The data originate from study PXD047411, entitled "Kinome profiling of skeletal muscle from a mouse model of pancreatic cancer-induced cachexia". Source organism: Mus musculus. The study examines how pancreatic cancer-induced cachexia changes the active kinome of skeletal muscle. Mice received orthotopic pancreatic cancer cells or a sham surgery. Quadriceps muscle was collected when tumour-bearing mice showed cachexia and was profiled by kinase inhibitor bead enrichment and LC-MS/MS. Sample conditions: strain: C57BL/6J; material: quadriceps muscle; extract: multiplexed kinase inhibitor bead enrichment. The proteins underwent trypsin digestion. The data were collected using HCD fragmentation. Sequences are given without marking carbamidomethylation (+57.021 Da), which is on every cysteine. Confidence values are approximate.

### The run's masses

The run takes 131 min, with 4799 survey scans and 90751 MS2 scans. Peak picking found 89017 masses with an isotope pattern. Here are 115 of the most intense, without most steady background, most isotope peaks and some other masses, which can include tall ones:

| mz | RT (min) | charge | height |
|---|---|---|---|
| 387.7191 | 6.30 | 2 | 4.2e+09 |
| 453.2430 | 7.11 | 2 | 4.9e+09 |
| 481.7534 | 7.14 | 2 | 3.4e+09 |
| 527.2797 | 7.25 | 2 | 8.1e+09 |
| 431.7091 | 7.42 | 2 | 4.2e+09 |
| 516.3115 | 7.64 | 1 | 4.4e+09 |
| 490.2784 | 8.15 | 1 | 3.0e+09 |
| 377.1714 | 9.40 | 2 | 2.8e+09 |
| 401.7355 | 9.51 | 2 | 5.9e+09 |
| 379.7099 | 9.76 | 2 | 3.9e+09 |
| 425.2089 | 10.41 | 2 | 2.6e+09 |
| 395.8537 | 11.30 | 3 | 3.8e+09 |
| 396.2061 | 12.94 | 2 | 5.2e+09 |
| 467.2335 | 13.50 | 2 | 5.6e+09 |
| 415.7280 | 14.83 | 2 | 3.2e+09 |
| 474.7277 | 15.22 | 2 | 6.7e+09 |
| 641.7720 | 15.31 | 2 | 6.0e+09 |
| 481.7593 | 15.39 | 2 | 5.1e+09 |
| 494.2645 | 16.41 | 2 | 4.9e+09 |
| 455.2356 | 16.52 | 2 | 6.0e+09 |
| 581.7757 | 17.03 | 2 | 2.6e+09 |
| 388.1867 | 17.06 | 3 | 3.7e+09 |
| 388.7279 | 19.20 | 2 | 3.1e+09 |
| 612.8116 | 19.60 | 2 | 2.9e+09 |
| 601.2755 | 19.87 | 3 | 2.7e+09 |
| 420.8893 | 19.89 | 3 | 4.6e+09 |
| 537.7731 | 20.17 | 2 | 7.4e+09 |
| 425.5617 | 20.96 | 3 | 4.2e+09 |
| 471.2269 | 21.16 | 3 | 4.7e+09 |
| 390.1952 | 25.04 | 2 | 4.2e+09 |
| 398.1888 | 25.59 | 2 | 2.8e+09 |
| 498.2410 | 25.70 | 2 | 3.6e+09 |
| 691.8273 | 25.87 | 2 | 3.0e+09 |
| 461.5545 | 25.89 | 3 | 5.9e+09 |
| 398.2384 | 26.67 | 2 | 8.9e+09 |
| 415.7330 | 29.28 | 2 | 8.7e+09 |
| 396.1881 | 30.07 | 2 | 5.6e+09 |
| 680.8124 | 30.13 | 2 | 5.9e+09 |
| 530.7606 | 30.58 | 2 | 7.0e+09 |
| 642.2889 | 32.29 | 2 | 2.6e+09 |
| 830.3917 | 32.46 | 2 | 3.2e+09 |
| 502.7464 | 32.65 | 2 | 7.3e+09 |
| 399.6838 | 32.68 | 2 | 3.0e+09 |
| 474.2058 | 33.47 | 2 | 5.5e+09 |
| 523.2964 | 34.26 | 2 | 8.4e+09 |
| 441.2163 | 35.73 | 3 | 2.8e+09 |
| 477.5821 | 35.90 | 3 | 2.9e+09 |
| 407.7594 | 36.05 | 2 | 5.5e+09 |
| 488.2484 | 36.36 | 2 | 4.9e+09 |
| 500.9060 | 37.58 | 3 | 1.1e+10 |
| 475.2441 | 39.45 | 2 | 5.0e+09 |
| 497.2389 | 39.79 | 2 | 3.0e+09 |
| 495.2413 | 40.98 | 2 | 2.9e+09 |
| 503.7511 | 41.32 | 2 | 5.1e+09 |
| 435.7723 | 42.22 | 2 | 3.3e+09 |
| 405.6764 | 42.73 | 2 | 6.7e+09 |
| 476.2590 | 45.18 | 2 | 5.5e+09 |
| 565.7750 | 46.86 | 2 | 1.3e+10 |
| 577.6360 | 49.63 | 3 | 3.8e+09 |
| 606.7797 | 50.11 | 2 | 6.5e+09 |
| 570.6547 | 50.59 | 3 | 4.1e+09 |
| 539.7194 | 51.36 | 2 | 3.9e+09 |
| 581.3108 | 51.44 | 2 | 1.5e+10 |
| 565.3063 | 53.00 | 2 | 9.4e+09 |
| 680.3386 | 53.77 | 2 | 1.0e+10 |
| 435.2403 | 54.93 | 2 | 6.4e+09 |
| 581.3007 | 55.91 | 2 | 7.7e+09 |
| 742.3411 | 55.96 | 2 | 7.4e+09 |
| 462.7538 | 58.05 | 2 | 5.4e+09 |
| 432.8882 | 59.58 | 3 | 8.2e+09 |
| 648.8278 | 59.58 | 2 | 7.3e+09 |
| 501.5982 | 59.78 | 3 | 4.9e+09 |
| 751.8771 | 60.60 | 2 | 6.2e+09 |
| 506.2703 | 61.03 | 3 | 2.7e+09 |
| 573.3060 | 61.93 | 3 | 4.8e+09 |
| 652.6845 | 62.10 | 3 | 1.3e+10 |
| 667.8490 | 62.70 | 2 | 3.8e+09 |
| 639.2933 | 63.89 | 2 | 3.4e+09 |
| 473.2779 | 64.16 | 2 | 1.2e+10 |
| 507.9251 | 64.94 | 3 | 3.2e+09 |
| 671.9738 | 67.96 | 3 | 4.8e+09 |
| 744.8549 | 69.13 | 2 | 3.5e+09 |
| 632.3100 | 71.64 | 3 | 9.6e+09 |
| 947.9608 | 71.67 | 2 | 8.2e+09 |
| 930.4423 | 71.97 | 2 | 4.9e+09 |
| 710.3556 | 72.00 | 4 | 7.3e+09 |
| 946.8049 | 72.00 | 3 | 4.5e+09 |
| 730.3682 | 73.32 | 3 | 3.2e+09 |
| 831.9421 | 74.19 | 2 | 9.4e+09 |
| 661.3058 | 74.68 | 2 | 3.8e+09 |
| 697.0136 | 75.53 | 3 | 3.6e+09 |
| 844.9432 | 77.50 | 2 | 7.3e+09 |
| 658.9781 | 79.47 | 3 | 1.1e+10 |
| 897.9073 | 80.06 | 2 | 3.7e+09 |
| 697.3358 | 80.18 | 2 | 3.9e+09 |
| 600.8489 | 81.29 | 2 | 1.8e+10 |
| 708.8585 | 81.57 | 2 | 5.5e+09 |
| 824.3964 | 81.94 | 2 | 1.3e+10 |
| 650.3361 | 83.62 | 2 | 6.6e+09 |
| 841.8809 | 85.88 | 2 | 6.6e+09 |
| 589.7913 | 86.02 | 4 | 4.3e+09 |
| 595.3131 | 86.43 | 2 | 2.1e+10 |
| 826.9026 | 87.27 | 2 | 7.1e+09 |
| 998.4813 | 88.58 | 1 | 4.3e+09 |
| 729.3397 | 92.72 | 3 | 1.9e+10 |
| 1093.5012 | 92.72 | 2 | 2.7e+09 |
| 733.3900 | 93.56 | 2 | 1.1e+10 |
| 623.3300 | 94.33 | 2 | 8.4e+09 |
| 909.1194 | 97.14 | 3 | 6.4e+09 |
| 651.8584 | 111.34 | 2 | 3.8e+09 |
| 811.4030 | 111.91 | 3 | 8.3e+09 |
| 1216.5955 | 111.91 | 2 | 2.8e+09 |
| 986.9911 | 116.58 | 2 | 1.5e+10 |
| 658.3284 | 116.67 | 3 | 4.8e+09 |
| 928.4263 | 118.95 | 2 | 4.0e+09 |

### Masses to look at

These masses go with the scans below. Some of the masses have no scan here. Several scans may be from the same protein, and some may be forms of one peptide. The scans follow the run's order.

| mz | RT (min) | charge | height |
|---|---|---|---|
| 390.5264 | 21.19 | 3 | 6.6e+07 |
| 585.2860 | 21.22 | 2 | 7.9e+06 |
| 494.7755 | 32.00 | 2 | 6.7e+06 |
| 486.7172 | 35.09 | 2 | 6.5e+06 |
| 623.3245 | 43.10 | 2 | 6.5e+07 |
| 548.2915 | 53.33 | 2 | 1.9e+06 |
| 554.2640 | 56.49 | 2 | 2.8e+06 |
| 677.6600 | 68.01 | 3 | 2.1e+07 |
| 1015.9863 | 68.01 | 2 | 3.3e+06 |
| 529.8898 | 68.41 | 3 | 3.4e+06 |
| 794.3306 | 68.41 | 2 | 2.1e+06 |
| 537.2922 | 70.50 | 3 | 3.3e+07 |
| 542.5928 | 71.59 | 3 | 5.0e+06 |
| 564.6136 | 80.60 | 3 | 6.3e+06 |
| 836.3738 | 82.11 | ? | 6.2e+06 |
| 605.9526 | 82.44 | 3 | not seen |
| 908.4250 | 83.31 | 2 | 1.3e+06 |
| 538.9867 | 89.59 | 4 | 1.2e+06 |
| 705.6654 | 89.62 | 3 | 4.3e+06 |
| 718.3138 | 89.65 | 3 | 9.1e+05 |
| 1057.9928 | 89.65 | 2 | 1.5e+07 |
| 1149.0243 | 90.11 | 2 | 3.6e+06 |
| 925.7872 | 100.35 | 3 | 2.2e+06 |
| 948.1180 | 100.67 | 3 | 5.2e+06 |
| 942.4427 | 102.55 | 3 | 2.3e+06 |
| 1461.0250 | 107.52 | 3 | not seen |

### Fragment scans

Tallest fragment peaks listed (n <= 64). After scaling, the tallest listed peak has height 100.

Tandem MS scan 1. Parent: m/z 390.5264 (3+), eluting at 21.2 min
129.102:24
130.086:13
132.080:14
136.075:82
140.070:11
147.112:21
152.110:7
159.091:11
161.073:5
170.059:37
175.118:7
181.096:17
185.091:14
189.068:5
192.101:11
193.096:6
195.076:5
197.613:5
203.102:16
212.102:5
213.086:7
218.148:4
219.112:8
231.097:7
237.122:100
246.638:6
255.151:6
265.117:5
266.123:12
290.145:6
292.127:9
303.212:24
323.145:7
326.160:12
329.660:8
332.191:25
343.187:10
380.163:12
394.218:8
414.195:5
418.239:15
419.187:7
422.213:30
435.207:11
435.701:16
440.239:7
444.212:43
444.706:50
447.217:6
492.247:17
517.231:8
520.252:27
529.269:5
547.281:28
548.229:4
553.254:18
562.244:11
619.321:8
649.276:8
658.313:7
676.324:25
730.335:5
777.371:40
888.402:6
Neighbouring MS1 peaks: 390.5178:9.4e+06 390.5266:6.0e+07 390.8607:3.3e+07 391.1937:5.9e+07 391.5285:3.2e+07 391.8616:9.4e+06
Peaks accounted for: y1 = 147.112, y2 = 218.148, y4 = 332.191, y5 = 447.217, y6 = 562.244, y8 = 730.335, y9^2+ = 414.195, y10^2+ = 492.247, b2 = 343.187, b3 = 440.239, y1-H2O = 129.102, y1-NH3 = 130.086, b2-NH3 = 326.160, imm(W) = 159.091
Possible sequences:
#1 WRPPADDGGAK, probability 90%
Source protein: Titin (Ttn, A2ASS6)

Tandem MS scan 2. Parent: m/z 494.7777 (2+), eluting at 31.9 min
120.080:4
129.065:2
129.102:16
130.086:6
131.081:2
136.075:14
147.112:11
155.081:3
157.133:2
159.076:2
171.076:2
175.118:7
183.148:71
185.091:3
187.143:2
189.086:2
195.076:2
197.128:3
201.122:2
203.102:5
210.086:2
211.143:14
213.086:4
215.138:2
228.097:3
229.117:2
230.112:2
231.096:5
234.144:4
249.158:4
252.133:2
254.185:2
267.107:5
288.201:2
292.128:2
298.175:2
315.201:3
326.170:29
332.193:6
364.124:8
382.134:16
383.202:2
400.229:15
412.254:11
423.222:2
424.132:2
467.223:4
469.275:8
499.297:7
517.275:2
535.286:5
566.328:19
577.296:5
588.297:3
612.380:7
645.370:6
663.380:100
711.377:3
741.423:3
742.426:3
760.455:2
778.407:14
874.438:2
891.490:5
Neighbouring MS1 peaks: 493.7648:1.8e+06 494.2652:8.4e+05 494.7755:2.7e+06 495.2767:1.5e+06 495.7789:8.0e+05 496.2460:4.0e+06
Peaks accounted for: y1 = 147.112, y3 = 315.201, y4 = 412.254, y5 = 469.275, y6 = 566.328, y7 = 663.380, y7^2+ = 332.193, y8 = 778.407, y9 = 891.490, b2 = 211.143, b3 = 326.170, b4 = 423.222, b6 = 577.296, y1-H2O = 129.102, y1-NH3 = 130.086, y2-NH3 = 201.122, a2 = 183.148, a3 = 298.175, internal PG = 155.081, internal DP-CO = 185.091, internal DP = 213.086, internal ID = 229.117, internal PPG = 252.133, internal PPGPPA = 517.275
Possible sequences:
#1 PIDPPGPPAK, probability 99%
Source protein: Titin (Ttn, A2ASS6)

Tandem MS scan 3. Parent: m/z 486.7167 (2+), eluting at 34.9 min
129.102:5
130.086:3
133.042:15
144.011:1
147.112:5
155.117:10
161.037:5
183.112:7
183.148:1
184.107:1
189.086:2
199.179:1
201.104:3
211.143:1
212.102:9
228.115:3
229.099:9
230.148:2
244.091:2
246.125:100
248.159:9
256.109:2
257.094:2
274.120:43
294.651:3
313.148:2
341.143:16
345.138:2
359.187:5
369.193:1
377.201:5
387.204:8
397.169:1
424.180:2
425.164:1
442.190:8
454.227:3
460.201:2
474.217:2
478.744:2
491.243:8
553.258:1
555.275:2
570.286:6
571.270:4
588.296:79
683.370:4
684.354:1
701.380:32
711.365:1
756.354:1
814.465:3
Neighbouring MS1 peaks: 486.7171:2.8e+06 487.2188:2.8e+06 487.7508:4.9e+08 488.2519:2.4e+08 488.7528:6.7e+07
Peaks accounted for: y1 = 147.112, y6 = 756.354, y1-H2O = 129.102, y1-NH3 = 130.086, a2 = 189.086
Possible sequences:
#1 SEPSDFYK, probability 30%
Source protein: Titin (Ttn, A2ASS6), if the peptide is right

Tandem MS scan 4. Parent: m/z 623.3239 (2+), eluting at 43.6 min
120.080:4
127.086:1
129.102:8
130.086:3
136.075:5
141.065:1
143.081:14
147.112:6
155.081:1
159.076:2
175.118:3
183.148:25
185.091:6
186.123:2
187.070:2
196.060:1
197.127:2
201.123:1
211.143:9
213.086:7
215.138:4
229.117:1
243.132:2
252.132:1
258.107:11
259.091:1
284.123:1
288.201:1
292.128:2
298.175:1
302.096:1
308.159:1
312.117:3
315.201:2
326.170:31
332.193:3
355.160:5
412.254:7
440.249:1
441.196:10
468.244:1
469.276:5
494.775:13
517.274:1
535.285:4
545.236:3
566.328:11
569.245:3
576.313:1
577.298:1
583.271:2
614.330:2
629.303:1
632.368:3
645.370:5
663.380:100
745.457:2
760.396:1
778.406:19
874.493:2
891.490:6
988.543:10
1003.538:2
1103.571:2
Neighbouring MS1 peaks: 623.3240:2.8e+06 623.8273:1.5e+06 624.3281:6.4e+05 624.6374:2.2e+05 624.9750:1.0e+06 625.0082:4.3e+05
Compared with scan 2, the neutral mass is about 257.09 Da heavier. Recurring here: that scan's y3, y4, y5, y6, y7, y7^2+, y8 and y9. Shifted by that mass: scan 2's b2 to 468.244 (b5 here), b3 to 583.271 (b6 here).
Peaks accounted for: y1 = 147.112, y3 = 315.201, y4 = 412.254, y5 = 469.276, y6 = 566.328, y7 = 663.380, y7^2+ = 332.193, y8 = 778.406, y9 = 891.490, y10 = 988.543, y10^2+ = 494.775, y11 = 1103.571, b2 = 143.081, b3 = 258.107, b4 = 355.160, b5 = 468.244, b6 = 583.271, y1-H2O = 129.102, y1-NH3 = 130.086, y2-NH3 = 201.123, y3-NH3 = 298.175, y8-H2O = 760.396, a5 = 440.249, internal PG-CO = 127.086, internal PG = 155.081, internal AD-CO = 159.076, internal PI-CO = 183.148, internal DP-CO = 185.091, internal AD = 187.070, internal PI = 211.143, internal DP = 213.086, internal ID = 229.117, internal PPG = 252.132, internal ADP = 284.123, internal DPI = 326.170, internal DPID = 441.196, internal PPGPPA = 517.274, internal PIDPPG = 577.298
Possible sequences:
#1 AADPIDPPGPPAK, probability 99%
Source protein: Titin (Ttn, A2ASS6)

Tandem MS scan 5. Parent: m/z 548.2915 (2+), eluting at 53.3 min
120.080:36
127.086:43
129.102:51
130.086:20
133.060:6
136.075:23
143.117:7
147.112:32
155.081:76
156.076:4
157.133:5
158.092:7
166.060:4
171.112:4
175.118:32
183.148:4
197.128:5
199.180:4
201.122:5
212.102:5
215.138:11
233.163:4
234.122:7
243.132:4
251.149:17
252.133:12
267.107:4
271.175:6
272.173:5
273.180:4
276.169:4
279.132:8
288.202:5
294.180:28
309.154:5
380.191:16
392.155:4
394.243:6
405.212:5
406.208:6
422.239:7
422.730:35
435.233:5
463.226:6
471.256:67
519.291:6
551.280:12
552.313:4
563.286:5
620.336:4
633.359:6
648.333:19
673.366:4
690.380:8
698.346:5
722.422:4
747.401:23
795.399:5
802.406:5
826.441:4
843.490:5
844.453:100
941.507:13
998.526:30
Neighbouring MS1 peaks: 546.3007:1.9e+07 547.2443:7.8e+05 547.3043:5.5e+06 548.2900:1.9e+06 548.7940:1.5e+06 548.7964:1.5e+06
Peaks accounted for: y1 = 147.112, y2 = 294.180, y5 = 633.359, y6 = 690.380, y7 = 747.401, y8 = 844.453, y8^2+ = 422.730, y9 = 941.507, y9^2+ = 471.256, y10 = 998.526, b2 = 155.081, b3 = 252.133, b5 = 406.208, b6 = 463.226, b8 = 673.366, b9 = 802.406, y1-H2O = 129.102, y1-NH3 = 130.086, y2-H2O = 276.169, y3-H2O = 405.212, y8-H2O = 826.441, b3-H2O = 234.122, a2 = 127.086, a6 = 435.233, internal PGG = 212.102, internal IE-CO = 215.138, internal IE = 243.132, internal GPPG = 309.154, internal PGGPI = 422.239, internal PPGGPI = 519.291, internal PGGPIE = 551.280, imm(F) = 120.080
Possible sequences:
#1 PGPPGGPIEFK, probability 99%
Source protein: Titin (Ttn, A2ASS6)

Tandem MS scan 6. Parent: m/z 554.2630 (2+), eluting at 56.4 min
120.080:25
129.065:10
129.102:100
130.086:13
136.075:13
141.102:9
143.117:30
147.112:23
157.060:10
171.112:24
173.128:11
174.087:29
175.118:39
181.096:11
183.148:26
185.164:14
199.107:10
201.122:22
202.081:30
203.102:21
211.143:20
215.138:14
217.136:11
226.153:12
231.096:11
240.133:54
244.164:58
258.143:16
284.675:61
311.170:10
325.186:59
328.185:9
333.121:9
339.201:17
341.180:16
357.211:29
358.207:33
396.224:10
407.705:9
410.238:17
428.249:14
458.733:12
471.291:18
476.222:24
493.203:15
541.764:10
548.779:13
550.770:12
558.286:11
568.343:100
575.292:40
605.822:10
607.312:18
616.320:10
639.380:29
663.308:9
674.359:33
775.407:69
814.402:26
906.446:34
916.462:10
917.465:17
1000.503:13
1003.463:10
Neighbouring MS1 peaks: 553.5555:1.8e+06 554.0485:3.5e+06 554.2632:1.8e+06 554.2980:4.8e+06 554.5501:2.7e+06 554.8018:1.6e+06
Peaks accounted for: y1 = 175.118, y3 = 476.222, y4 = 575.292, y5 = 674.359, y6 = 775.407, y7 = 906.446, b2 = 202.081, b3 = 333.121, a2 = 174.087
Possible sequences:
#1 NSMTVVWDR, probability 99%
Source protein: Titin (Ttn, A2ASS6)

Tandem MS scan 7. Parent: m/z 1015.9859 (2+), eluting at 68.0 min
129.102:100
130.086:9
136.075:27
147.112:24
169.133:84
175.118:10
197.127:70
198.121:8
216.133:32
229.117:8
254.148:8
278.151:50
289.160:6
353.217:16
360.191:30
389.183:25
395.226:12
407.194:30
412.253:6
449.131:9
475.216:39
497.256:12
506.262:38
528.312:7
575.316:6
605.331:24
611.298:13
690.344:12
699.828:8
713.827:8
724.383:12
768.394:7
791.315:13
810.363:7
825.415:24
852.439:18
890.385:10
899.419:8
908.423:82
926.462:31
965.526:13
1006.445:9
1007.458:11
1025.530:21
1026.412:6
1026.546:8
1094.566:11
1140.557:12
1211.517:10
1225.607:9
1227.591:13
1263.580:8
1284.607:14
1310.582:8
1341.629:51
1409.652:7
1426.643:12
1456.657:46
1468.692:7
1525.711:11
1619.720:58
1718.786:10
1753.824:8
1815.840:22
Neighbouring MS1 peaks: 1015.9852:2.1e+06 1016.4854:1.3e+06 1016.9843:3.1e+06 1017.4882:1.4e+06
Peaks accounted for: y1 = 147.112, y2 = 278.151, y3 = 407.194, y4 = 506.262, y5 = 605.331, y6 = 768.394, y7 = 825.415, y8 = 926.462, y9 = 1025.530, y10 = 1140.557, y11 = 1227.591, y12 = 1284.607, y13 = 1341.629, y14 = 1456.657, y15 = 1619.720, y15^2+ = 810.363, y16 = 1718.786, y17 = 1815.840, y17^2+ = 908.423, b2 = 216.133, b4 = 412.253, b5 = 575.316, b6 = 690.344, b10 = 1006.445, b13 = 1263.580, b14 = 1426.643, b14^2+ = 713.827, b15 = 1525.711, b17 = 1753.824, y1-H2O = 129.102, y1-NH3 = 130.086, y3-H2O = 389.183, y17-H2O^2+ = 899.419, b2-H2O = 198.121, b4-NH3 = 395.226, internal PV-CO = 169.133, internal PV = 197.127, internal VE = 229.117, internal PVY = 360.191, internal PVYD = 475.216, imm(Y) = 136.075, b10 13C = 1007.458
Possible sequences:
#1 SKPVYDGGSDVTGYVVEMK, probability 99%
Source protein: Titin (Ttn, A2ASS6)

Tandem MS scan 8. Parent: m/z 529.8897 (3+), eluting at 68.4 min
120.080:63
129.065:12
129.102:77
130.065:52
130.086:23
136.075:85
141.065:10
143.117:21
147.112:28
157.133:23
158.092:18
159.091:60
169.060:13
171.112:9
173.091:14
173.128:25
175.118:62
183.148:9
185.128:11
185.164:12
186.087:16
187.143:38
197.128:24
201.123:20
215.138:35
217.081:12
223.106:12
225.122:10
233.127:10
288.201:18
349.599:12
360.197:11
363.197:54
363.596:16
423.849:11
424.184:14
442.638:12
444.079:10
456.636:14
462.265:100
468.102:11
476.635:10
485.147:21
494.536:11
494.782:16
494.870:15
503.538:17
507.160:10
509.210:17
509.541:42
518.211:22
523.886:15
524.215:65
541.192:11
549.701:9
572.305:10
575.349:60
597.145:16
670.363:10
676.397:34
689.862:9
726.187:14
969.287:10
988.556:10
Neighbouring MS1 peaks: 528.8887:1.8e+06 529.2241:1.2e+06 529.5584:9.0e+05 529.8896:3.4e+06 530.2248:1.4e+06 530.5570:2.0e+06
Peaks accounted for: y1 = 175.118, y3 = 363.197, y4 = 462.265, y5 = 575.349, y6 = 676.397, b2 = 186.087, b4 = 468.102, b5 = 597.145, b6 = 726.187, b2-NH3 = 169.060, a2 = 158.092, p-H2O^3+ = 523.886, p-NH3^3+ = 524.215, imm(W) = 159.091
Possible sequences:
#1 QGDEEEWTIVSTR plus a calcium ion in place of two protons (+37.947 Da), site not determined, probability 90%
Source protein: Titin (Ttn, A2ASS6)

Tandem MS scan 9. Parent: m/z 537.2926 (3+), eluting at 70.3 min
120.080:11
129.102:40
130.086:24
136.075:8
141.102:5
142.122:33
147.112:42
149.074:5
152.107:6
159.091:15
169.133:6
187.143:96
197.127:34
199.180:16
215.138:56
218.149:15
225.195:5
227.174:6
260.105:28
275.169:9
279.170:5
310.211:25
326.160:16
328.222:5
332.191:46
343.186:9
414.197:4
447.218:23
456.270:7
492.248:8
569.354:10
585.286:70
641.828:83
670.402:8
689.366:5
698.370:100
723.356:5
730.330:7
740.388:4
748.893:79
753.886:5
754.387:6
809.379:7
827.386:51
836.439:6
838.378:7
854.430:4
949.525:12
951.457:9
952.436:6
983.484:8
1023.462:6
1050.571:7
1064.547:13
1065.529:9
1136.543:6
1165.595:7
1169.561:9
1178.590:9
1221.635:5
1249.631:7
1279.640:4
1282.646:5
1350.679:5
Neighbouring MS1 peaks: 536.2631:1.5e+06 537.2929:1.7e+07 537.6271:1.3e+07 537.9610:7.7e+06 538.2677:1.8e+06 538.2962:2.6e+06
Against scan 1, the neutral mass is about 440.30 Da heavier. The peaks in common include scan 1's y1, y2, y4, y5, y8, y9^2+ and y10^2+.
Peaks accounted for: y1 = 147.112, y2 = 218.149, y3 = 275.169, y4 = 332.191, y5 = 447.218, y8 = 730.330, y9 = 827.386, y9^2+ = 414.197, y10 = 983.484, y10^2+ = 492.248, y11 = 1169.561, y11^2+ = 585.286, y12 = 1282.646, y12^2+ = 641.828, y13^2+ = 698.370, y14^2+ = 748.893, b2 = 215.138, b3 = 328.222, y1-H2O = 129.102, y1-NH3 = 130.086, y9-H2O = 809.379, y13-H2O^2+ = 689.366, b2-H2O = 197.127, b3-H2O = 310.211, a2 = 187.143, internal LL-CO = 199.180, internal LL = 227.174, internal WR = 343.186, internal LWR = 456.270, internal LLWR = 569.354, imm(W) = 159.091
Possible sequences:
#1 ITLLWRPPADDGGAK, probability 99%
Source protein: Titin (Ttn, A2ASS6)

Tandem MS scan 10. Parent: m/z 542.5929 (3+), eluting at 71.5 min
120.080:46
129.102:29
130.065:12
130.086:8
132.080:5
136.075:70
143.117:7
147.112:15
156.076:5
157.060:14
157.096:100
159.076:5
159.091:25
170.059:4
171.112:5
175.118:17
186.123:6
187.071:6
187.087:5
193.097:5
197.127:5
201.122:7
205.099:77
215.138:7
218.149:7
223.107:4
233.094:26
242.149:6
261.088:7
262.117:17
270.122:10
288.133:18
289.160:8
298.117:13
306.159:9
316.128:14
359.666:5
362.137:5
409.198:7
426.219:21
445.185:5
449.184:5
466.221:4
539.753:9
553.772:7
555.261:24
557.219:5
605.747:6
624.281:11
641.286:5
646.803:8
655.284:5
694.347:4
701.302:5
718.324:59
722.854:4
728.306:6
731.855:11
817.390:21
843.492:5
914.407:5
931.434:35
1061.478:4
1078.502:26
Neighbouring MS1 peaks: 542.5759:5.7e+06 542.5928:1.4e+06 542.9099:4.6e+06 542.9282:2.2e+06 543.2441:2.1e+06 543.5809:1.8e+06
Peaks accounted for: y1 = 147.112, y2 = 218.149, y10^2+ = 553.772, y12^2+ = 646.803, y14^2+ = 731.855, y1-H2O = 129.102, y1-NH3 = 130.086, y2-NH3 = 201.122, y14-H2O^2+ = 722.854, a2 = 193.097, imm(Y) = 136.075
Possible sequences:
#1 YGIGEPLESEPVVAK with a calcium ion in place of two protons (+37.947 Da); the site is not settled, probability 40%
Source protein: Titin (Ttn, A2ASS6), if the peptide is right

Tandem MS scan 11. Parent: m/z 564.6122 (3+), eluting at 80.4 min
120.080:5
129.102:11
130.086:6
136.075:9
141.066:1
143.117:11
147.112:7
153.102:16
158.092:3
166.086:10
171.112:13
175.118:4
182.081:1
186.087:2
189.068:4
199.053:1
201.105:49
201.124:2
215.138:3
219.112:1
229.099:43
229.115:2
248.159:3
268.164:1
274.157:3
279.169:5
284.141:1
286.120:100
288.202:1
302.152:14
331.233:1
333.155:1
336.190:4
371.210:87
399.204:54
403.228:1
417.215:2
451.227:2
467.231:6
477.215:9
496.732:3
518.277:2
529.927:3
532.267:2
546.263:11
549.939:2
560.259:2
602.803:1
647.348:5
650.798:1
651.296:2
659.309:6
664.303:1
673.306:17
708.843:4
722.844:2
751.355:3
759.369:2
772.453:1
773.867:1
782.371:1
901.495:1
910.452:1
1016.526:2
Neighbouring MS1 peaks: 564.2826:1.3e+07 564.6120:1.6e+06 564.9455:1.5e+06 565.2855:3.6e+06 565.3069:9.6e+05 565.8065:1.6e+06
Peaks accounted for: no assignments
Possible sequences: no reliable match

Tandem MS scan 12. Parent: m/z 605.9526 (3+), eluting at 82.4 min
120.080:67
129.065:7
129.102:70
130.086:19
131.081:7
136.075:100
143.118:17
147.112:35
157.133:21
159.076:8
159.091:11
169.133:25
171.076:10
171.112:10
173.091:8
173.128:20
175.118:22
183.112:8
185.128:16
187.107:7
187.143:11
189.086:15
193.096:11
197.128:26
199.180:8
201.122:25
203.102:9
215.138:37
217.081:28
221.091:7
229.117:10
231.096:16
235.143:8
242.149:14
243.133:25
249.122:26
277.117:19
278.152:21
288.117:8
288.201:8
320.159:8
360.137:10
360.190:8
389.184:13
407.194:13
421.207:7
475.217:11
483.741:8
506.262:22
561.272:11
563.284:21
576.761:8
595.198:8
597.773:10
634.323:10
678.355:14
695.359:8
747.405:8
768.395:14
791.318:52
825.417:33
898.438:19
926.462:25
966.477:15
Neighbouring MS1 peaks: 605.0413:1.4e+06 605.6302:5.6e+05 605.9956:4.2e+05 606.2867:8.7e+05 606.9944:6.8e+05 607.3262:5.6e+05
Compared with scan 7, this peptide measures about 215.12 Da lighter. Shared peaks include that scan's y1, y2, y3, y4, y6, y7 and y8. Shifted by that mass: scan 7's b4 to 197.128 (b2 here), b5 to 360.190 (b3 here), b6 to 475.217 (b4 here), b10 to 791.318 (b8 here).
Peaks accounted for: y1 = 147.112, y2 = 278.152, y3 = 407.194, y4 = 506.262, y6 = 768.395, y7 = 825.417, y8 = 926.462, b2 = 197.128, b3 = 360.190, b4 = 475.217, b8 = 791.318, y1-H2O = 129.102, y1-NH3 = 130.086, y3-H2O = 389.184, a2 = 169.133, internal GYV = 320.159, internal VTGY = 421.207, imm(Y) = 136.075
Possible sequences:
#1 PVYDGGSDVTGYVVEMK, probability 99%
Source protein: Titin (Ttn, A2ASS6)

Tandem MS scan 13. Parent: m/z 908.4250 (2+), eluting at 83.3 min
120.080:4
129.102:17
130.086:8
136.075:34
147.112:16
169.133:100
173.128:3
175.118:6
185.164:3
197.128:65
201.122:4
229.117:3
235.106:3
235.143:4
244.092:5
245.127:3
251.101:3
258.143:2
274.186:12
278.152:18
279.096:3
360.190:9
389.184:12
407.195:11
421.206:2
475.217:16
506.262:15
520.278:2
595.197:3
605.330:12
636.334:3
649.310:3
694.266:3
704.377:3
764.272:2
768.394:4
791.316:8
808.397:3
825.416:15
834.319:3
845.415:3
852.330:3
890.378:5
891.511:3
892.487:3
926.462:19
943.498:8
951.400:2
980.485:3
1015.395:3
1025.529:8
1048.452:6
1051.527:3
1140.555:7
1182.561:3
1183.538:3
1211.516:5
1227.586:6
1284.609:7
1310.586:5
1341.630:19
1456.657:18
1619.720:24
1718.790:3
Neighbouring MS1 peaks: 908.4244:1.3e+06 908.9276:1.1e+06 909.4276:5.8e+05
The same neutral mass as scan 12, in a different charge state. The peaks in common include scan 12's b8, y1, y2, y3, y4, y6, y7 and y8.
Peaks accounted for: y1 = 147.112, y2 = 278.152, y3 = 407.195, y4 = 506.262, y5 = 605.330, y6 = 768.394, y7 = 825.416, y8 = 926.462, y9 = 1025.529, y10 = 1140.555, y11 = 1227.586, y12 = 1284.609, y13 = 1341.630, y14 = 1456.657, y15 = 1619.720, y16 = 1718.790, b2 = 197.128, b3 = 360.190, b4 = 475.217, b8 = 791.316, b9 = 890.378, b11 = 1048.452, b12 = 1211.516, b13 = 1310.586, y1-H2O = 129.102, y1-NH3 = 130.086, y3-H2O = 389.184, a2 = 169.133, internal VT-CO = 173.128, internal VT = 201.122, internal VE = 229.117, internal YD-CO = 251.101, internal VTG = 258.143, internal YD = 279.096, internal VTGY = 421.206, imm(Y) = 136.075
Possible sequences:
#1 PVYDGGSDVTGYVVEMK, probability 99%
Source protein: Titin (Ttn, A2ASS6)

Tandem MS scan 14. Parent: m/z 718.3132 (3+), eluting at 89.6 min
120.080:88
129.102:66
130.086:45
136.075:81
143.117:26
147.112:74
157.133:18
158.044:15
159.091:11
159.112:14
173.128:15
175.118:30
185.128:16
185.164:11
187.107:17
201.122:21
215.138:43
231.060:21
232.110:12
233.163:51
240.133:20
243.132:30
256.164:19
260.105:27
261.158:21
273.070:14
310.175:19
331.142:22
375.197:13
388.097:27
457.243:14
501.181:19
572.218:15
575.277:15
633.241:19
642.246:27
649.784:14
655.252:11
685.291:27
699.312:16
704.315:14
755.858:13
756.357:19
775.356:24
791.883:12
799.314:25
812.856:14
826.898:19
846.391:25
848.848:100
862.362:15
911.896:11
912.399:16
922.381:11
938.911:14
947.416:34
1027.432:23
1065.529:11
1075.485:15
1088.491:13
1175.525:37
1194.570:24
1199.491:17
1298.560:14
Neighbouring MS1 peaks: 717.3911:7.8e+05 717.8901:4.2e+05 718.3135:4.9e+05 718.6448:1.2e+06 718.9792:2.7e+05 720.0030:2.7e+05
Peaks accounted for: y1 = 147.112, y2 = 310.175, y3 = 457.243, y6 = 756.357, y16^2+ = 862.362, y17^2+ = 911.896, y18^2+ = 947.416, y19^2+ = 1027.432, y19^3+ = 685.291, b2 = 260.105, b3 = 331.142, y1-H2O = 129.102, y1-NH3 = 130.086, y18-NH3^2+ = 938.911, a2 = 232.110, imm(F) = 120.080, imm(Y) = 136.075, y17^2+ 13C = 912.399
Possible sequences:
#1 VCAVNAAGVGPFSEPSDFYK + a calcium ion in place of two protons (+37.947 Da) (site open), probability 40%
Source protein: Titin (Ttn, A2ASS6), if the peptide is right

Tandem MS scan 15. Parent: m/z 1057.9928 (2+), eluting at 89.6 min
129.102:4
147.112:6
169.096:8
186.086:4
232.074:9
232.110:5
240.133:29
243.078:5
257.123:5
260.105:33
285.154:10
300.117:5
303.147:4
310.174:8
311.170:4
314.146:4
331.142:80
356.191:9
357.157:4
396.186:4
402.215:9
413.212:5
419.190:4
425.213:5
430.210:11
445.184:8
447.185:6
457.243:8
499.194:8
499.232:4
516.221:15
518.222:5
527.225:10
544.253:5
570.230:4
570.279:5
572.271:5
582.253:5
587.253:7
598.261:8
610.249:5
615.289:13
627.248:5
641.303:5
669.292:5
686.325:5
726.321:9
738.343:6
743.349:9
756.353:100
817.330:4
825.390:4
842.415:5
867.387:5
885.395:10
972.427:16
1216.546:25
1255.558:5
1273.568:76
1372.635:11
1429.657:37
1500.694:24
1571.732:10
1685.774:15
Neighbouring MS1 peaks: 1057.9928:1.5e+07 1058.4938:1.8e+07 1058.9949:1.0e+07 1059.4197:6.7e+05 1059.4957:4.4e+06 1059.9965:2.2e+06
Peaks accounted for: y1 = 147.112, y2 = 310.174, y3 = 457.243, y4 = 572.271, y6 = 756.353, y7 = 885.395, y8 = 972.427, y10 = 1216.546, y11 = 1273.568, y12 = 1372.635, y13 = 1429.657, y14 = 1500.694, y15 = 1571.732, y16 = 1685.774, b2 = 260.105, b3 = 331.142, b4 = 430.210, b5 = 544.253, b6 = 615.289, b7 = 686.325, b8 = 743.349, b9 = 842.415, y1-H2O = 129.102, y6-H2O = 738.343, y7-H2O = 867.387, y11-H2O = 1255.558, b5-NH3 = 527.225, b6-NH3 = 598.261, b8-NH3 = 726.321, b9-NH3 = 825.390, a2 = 232.110, a3 = 303.147, a4 = 402.215, internal NA = 186.086, internal CA = 232.074, internal NAA = 257.123, internal AVN = 285.154, internal PSD = 300.117, internal GVGP = 311.170, internal NAAG = 314.146, internal AVNA = 356.191, internal CAVN = 445.184, internal PSDF = 447.185, internal PSDFY = 610.249
Possible sequences:
#1 VCAVNAAGVGPFSEPSDFYK, probability 99%
Source protein: Titin (Ttn, A2ASS6)

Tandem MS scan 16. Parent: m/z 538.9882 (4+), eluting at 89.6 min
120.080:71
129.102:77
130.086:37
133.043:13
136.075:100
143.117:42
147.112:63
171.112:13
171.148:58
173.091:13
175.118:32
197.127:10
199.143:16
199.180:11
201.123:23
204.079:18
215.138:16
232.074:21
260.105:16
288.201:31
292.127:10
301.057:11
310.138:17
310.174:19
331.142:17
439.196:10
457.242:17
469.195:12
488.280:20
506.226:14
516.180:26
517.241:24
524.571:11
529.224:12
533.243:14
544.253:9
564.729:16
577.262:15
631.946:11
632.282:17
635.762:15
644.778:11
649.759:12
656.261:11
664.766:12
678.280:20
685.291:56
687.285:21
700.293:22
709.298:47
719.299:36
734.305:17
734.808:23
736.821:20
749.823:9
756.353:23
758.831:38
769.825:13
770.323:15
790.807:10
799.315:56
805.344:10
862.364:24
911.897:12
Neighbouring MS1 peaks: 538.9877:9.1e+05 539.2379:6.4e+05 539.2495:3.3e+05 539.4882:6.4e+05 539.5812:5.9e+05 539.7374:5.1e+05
Relative to scan 15, the neutral mass is about 37.95 Da heavier. The peaks in common include scan 15's b2, b3, b5, y1, y2, y3 and y6.
Peaks accounted for: y1 = 147.112, y2 = 310.174, y3 = 457.242, y6 = 756.353, y11^2+ = 656.261, y13^2+ = 734.305, y14^2+ = 769.825, y15^2+ = 805.344, y16^2+ = 862.364, y17^2+ = 911.897, b2 = 260.105, b3 = 331.142, b5 = 544.253, y1-H2O = 129.102, y1-NH3 = 130.086, imm(F) = 120.080, imm(C(cam)) = 133.043, imm(Y) = 136.075, y13^2+ 13C = 734.808, y14^2+ 13C = 770.323
Possible sequences:
#1 VCAVNAAGVGPFSEPSDFYK with a calcium ion in place of two protons (+37.947 Da); the site is not settled, probability 90%
Source protein: Titin (Ttn, A2ASS6)

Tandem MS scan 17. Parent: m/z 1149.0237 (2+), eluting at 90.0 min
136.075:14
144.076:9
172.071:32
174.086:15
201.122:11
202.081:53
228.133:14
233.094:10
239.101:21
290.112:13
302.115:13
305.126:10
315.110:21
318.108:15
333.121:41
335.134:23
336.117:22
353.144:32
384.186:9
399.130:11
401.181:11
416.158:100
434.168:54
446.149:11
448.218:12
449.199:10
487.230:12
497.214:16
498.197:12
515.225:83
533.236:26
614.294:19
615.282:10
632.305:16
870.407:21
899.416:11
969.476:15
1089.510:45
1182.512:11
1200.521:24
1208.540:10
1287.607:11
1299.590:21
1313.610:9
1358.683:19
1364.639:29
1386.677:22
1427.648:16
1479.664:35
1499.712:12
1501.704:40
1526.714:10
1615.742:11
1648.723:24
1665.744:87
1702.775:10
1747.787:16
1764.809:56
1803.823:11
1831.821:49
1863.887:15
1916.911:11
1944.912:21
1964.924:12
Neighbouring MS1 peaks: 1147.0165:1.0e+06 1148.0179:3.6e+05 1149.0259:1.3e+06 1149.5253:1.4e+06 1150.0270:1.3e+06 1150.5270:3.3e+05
Relative to scan 6, this peptide measures about 1189.52 Da heavier. Recurring here: that scan's b2 and b3. Moved by the same mass: that scan's y1 to 1364.639 (y13 here), y3 to 1665.744 (y15 here), y4 to 1764.809 (y16 here), y5 to 1863.887 (y17 here), y6 to 1964.924 (y18 here).
Peaks accounted for: y2 = 239.101, y3 = 353.144, y12 = 1208.540, y13 = 1364.639, y14 = 1479.664, y15 = 1665.744, y16 = 1764.809, y17 = 1863.887, y18 = 1964.924, b2 = 202.081, b3 = 333.121, b4 = 434.168, b5 = 533.236, b6 = 632.305, b9 = 1089.510, b11 = 1287.607, b12 = 1386.677, b13 = 1501.704, b15 = 1615.742, b16 = 1702.775, b17 = 1831.821, b18 = 1944.912, y3-H2O = 335.134, y3-NH3 = 336.117, y4-H2O = 448.218, y4-NH3 = 449.199, y15-NH3 = 1648.723, y16-NH3 = 1747.787, b3-H2O = 315.110, b4-H2O = 416.158, b5-H2O = 515.225, b6-H2O = 614.294, b6-NH3 = 615.282, a2 = 174.086, a3 = 305.126, a12 = 1358.683, a17 = 1803.823, a18 = 1916.911, internal NG-CO = 144.076, internal NG = 172.071, internal TV = 201.122, internal IN = 228.133, internal MT = 233.094, internal VWD = 401.181, imm(Y) = 136.075
Possible sequences:
#1 NSMTVVWDRPTVDGGSEINGY, probability 99%
Source protein: Titin (Ttn, A2ASS6)

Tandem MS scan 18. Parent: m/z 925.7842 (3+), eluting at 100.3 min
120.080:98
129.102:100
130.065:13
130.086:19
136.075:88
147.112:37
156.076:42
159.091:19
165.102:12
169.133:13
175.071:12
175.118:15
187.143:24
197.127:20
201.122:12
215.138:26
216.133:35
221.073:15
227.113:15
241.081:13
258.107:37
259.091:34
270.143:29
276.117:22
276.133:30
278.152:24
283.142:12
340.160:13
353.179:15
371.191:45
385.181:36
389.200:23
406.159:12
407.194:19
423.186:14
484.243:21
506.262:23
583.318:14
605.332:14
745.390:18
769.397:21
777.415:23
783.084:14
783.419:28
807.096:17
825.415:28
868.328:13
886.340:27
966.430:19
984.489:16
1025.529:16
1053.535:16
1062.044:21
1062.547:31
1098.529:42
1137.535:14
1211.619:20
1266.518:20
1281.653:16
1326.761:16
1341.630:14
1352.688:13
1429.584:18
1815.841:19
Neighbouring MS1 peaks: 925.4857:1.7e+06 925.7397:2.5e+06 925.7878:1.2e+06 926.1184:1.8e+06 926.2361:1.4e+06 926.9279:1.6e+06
Relative to scan 7, this peptide measures about 744.37 Da heavier. Shared peaks include that scan's y2, y3, y4, y5, y7, y9, y13 and y17.
Peaks accounted for: y1 = 147.112, y2 = 278.152, y3 = 407.194, y4 = 506.262, y5 = 605.332, y7 = 825.415, y9 = 1025.529, y13 = 1341.630, y17 = 1815.841, y21^2+ = 1137.535, b2 = 175.071, b4 = 389.200, b7 = 745.390, y1-H2O = 129.102, y1-NH3 = 130.086, b3-H2O = 270.143, b4-H2O = 371.191, imm(Y) = 136.075, imm(W) = 159.091
Possible sequences:
#1 SSITLGWSKPVYDGGSDVTGYVVEMK, probability 98%
Source protein: Titin (Ttn, A2ASS6)

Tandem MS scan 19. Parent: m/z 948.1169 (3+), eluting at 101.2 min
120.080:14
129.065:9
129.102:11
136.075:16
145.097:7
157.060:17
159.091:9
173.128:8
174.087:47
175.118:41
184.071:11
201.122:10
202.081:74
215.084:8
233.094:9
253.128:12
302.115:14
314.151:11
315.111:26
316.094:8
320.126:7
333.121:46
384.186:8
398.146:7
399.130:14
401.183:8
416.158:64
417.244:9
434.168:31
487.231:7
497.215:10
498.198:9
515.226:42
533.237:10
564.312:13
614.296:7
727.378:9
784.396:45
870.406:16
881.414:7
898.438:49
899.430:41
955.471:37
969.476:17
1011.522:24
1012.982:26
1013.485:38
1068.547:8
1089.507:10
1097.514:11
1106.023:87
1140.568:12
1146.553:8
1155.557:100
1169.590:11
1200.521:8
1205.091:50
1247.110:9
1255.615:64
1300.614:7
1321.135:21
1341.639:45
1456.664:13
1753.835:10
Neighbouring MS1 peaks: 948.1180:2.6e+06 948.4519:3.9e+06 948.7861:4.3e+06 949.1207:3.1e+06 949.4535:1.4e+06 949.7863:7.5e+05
Against scan 17, this peptide measures about 545.30 Da heavier. Recurring here: that scan's b2, b3, b4, b5 and b9. Moved by the same mass: scan 17's y2 to 784.396 (y6 here), y3 to 898.438 (y7 here), y12 to 1753.835 (y16 here).
Peaks accounted for: y1 = 175.118, y3 = 417.244, y4 = 564.312, y5 = 727.378, y6 = 784.396, y7 = 898.438, y8 = 1011.522, y9 = 1140.568, y10^2+ = 614.296, y12 = 1341.639, y13 = 1456.664, y16 = 1753.835, y17^2+ = 955.471, y18^2+ = 1012.982, y19^2+ = 1106.023, y20^2+ = 1155.557, y21^2+ = 1205.091, y22^2+ = 1255.615, y23^2+ = 1321.135, b2 = 202.081, b3 = 333.121, b4 = 434.168, b5 = 533.237, b9 = 1089.507, y6-NH3^2+ = 384.186, y7-NH3 = 881.414, y19-NH3^2+ = 1097.514, y20-H2O^2+ = 1146.553, y22-NH3^2+ = 1247.110, b2-H2O = 184.071, b3-H2O = 315.111, b3-NH3 = 316.094, b4-H2O = 416.158, b5-H2O = 515.226, a2 = 174.087, internal TV-CO = 173.128, internal TV = 201.122, internal MT-H2O = 215.084, internal MT = 233.094, internal WD = 302.115, internal SMT = 320.126, internal VWD = 401.183, imm(F) = 120.080, imm(Y) = 136.075, imm(W) = 159.091, y18^2+ 13C = 1013.485
Possible sequences:
#1 NSMTVVWDRPTVDGGSEINGYFLER, probability 99%
Source protein: Titin (Ttn, A2ASS6)

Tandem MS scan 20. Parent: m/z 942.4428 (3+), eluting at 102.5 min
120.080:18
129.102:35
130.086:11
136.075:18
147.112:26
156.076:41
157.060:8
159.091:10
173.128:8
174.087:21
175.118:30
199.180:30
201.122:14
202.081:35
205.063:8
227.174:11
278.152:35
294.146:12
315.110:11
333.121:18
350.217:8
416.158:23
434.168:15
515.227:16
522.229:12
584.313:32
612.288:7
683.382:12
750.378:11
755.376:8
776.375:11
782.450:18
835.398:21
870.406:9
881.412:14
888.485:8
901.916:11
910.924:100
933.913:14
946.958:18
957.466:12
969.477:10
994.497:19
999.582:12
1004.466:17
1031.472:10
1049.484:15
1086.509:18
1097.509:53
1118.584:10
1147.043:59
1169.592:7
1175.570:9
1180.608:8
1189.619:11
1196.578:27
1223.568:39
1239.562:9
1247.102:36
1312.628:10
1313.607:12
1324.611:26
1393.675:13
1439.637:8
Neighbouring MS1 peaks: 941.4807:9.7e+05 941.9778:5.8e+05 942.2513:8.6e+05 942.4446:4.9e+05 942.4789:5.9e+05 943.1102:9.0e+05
Against scan 19, this peptide measures about 17.02 Da lighter. Shared peaks include scan 19's b2, b3, b4 and y1. Moved by the same mass, divided by the ion's charge: that scan's y7 to 881.412, y8 to 994.497, y12 to 1324.611, y13 to 1439.637, y17^2+ to 946.958.
Peaks accounted for: y1 = 175.118, y7 = 881.412, y8 = 994.497, y12 = 1324.611, y13 = 1439.637, y17^2+ = 946.958, y18^2+ = 1004.466, y19^2+ = 1097.509, y20^2+ = 1147.043, y21^2+ = 1196.578, y22^2+ = 1247.102, y23^2+ = 1312.628, b2 = 202.081, b3 = 333.121, b4 = 434.168, b3-H2O = 315.110, b4-H2O = 416.158, b5-H2O = 515.227, a2 = 174.087, internal TV-CO = 173.128, internal TV = 201.122, imm(F) = 120.080, imm(Y) = 136.075, imm(W) = 159.091
Possible sequences:
#1 NSMTVVWDRPTVDGGSEIN[Ammonia-loss]GYFLER, probability 65%
Source protein: Titin (Ttn, A2ASS6), if the peptide is right

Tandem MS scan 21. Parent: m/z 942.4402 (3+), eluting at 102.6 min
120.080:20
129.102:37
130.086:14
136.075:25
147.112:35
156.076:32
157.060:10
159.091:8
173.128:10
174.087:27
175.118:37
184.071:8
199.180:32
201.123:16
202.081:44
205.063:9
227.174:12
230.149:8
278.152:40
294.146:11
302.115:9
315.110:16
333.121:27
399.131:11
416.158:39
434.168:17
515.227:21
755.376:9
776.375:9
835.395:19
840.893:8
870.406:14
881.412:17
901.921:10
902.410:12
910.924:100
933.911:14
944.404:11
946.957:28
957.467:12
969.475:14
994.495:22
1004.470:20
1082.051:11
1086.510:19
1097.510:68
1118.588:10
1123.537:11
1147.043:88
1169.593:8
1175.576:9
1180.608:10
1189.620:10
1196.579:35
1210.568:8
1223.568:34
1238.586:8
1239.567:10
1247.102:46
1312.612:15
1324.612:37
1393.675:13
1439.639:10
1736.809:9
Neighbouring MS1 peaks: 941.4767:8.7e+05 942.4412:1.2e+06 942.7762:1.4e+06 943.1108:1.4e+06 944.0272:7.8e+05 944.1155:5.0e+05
Against scan 19, this peptide measures about 17.03 Da lighter. The peaks in common include scan 19's b2, b3, b4 and y1. Shifted by that mass: scan 19's y7 to 881.412, y8 to 994.495, y9 to 1123.537, y12 to 1324.612, y13 to 1439.639.
Peaks accounted for: y1 = 175.118, y7 = 881.412, y8 = 994.495, y9 = 1123.537, y10 = 1210.568, y12 = 1324.612, y13 = 1439.639, y16 = 1736.809, y17^2+ = 946.957, y18^2+ = 1004.470, y19^2+ = 1097.510, y20^2+ = 1147.043, y21^2+ = 1196.579, y22^2+ = 1247.102, y23^2+ = 1312.612, b2 = 202.081, b3 = 333.121, b4 = 434.168, y22-NH3^2+ = 1238.586, b2-H2O = 184.071, b3-H2O = 315.110, b4-H2O = 416.158, b5-H2O = 515.227, a2 = 174.087, internal TV-CO = 173.128, internal TV = 201.123, internal WD = 302.115, imm(F) = 120.080, imm(Y) = 136.075, imm(W) = 159.091
Possible sequences:
#1 NSMTVVWDRPTVDGGSEIN[Ammonia-loss]GYFLER, probability 70%
Source protein: Titin (Ttn, A2ASS6), if the peptide is right

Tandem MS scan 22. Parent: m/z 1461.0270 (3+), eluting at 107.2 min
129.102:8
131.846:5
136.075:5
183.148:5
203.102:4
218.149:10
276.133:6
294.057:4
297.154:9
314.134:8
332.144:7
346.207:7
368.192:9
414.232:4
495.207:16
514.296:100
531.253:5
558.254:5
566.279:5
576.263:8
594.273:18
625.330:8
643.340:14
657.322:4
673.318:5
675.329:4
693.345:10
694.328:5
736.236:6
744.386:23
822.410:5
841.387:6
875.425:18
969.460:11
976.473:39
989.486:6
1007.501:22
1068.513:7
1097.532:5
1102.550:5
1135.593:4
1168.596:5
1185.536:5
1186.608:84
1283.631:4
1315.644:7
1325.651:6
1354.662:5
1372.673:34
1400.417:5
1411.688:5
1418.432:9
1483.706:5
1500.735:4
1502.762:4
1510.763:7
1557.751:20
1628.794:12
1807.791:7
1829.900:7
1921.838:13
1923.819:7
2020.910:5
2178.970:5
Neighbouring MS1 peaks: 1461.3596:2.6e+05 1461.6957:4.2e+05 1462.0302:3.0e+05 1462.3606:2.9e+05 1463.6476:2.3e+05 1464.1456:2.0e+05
Peaks accounted for: y2 = 218.149, y3 = 346.207, y5 = 514.296, y6 = 643.340, y7 = 744.386, y8 = 875.425, y9 = 976.473, y11 = 1186.608, y12 = 1315.644, y13 = 1372.673, y14 = 1500.735, y15 = 1557.751, y16 = 1628.794, b2 = 203.102, b3 = 332.144, b4 = 495.207, b5 = 594.273, b6 = 693.345, b9 = 1007.501, b10 = 1135.593, y1-H2O = 129.102, y6-H2O = 625.330, y11-H2O = 1168.596, y13-H2O = 1354.662, y14-NH3 = 1483.706, b3-H2O = 314.134, b5-H2O = 576.263, b6-H2O = 675.329, b9-H2O = 989.486, a5 = 566.279, internal FQ = 276.133, internal PAQ = 297.154, internal PAQA = 368.192, internal VSNL = 414.232, internal PITMTE = 673.318, imm(Y) = 136.075
Possible sequences:
#1 TTEYVVSNLKP[Oxidation]GVNYYFQVSAVNCAGQGEPITMTEPAQAK at M+3, probability 99%
Source protein: Titin (Ttn, A2ASS6)

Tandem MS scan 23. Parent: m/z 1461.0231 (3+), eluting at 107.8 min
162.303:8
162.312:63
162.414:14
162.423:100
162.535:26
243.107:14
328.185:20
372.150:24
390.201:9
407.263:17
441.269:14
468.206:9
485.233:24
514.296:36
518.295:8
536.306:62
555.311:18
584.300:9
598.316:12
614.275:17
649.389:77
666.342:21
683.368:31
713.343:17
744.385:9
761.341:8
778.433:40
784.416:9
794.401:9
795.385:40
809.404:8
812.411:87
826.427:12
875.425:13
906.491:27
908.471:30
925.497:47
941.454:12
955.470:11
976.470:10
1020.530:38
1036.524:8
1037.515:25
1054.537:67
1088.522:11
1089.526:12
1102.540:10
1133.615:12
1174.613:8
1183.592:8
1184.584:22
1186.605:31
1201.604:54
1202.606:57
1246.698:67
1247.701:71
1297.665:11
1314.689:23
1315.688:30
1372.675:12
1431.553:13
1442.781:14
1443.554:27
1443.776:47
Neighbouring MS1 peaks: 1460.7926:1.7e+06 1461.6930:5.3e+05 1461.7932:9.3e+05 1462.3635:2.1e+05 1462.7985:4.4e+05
Peaks accounted for: y5 = 514.296, y7 = 744.385, y8 = 875.425, y9 = 976.470, y11 = 1186.605, y13 = 1372.675
Possible sequences:
#1 TTEYVVSNLKP[Oxidation]GVNYYFQVSAVNCAGQGEPITMTEPAQAK at M+3, probability 55%
Source protein: Titin (Ttn, A2ASS6), if the peptide is right

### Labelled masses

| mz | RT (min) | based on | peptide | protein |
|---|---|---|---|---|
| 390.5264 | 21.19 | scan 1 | WRPPADDGGAK | Ttn |
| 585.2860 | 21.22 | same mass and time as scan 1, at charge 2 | WRPPADDGGAK | Ttn |
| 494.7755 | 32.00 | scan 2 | PIDPPGPPAK | Ttn |
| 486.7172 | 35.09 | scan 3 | SEPSDFYK (only a guess) | Ttn, if the peptide is right |
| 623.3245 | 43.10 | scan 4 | AADPIDPPGPPAK | Ttn |
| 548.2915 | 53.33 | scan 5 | PGPPGGPIEFK | Ttn |
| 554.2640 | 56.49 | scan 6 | NSMTVVWDR | Ttn |
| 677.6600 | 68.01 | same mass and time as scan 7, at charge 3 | SKPVYDGGSDVTGYVVEMK | Ttn |
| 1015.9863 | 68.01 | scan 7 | SKPVYDGGSDVTGYVVEMK | Ttn |
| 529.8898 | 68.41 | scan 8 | QGDEEEWTIVSTR with a calcium ion in place of two protons (+37.947 Da) (unlocalised) | Ttn |
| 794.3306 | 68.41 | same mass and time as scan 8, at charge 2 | QGDEEEWTIVSTR with a calcium ion in place of two protons (+37.947 Da); the site is not settled | Ttn |
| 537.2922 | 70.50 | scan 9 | ITLLWRPPADDGGAK | Ttn |
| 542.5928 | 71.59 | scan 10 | YGIGEPLESEPVVAK and a calcium ion in place of two protons (+37.947 Da), position not fixed by the fragments (only a guess) | Ttn, if the peptide is right |
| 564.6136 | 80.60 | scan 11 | unknown | - |
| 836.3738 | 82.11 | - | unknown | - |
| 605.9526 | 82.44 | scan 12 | PVYDGGSDVTGYVVEMK | Ttn |
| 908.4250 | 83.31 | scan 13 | PVYDGGSDVTGYVVEMK | Ttn |
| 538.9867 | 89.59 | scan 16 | VCAVNAAGVGPFSEPSDFYK and a calcium ion in place of two protons (+37.947 Da), position not fixed by the fragments | Ttn |
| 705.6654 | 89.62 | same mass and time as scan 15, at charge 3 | VCAVNAAGVGPFSEPSDFYK | Ttn |
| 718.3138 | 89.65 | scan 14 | VCAVNAAGVGPFSEPSDFYK + a calcium ion in place of two protons (+37.947 Da) (site open) (only a guess) | Ttn, if the peptide is right |
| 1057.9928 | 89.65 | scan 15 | VCAVNAAGVGPFSEPSDFYK | Ttn |
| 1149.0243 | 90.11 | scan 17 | NSMTVVWDRPTVDGGSEINGY | Ttn |
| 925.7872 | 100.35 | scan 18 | SSITLGWSKPVYDGGSDVTGYVVEMK | Ttn |
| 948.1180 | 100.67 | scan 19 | NSMTVVWDRPTVDGGSEINGYFLER | Ttn |
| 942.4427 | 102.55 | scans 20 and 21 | NSMTVVWDRPTVDGGSEIN[Ammonia-loss]GYFLER (uncertain) | Ttn, if the peptide is right |
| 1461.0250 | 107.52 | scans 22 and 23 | TTEYVVSNLKP[Oxidation]GVNYYFQVSAVNCAGQGEPITMTEPAQAK at M+3 | Ttn |

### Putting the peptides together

- Scans 1, 2, 4, 5, 6, 7, 8, 9, 12, 13, 15, 16, 17, 18, 19 and 22: 14 peptides of Titin (Ttn, A2ASS6). These scans cover residues 28755-28765, 28772-28786, 28869-28893, 28929-28961, 28970-29008 and 29013-29052 of its 35213 residues. Scans 3, 10, 14, 20, 21 and 23 may belong here too.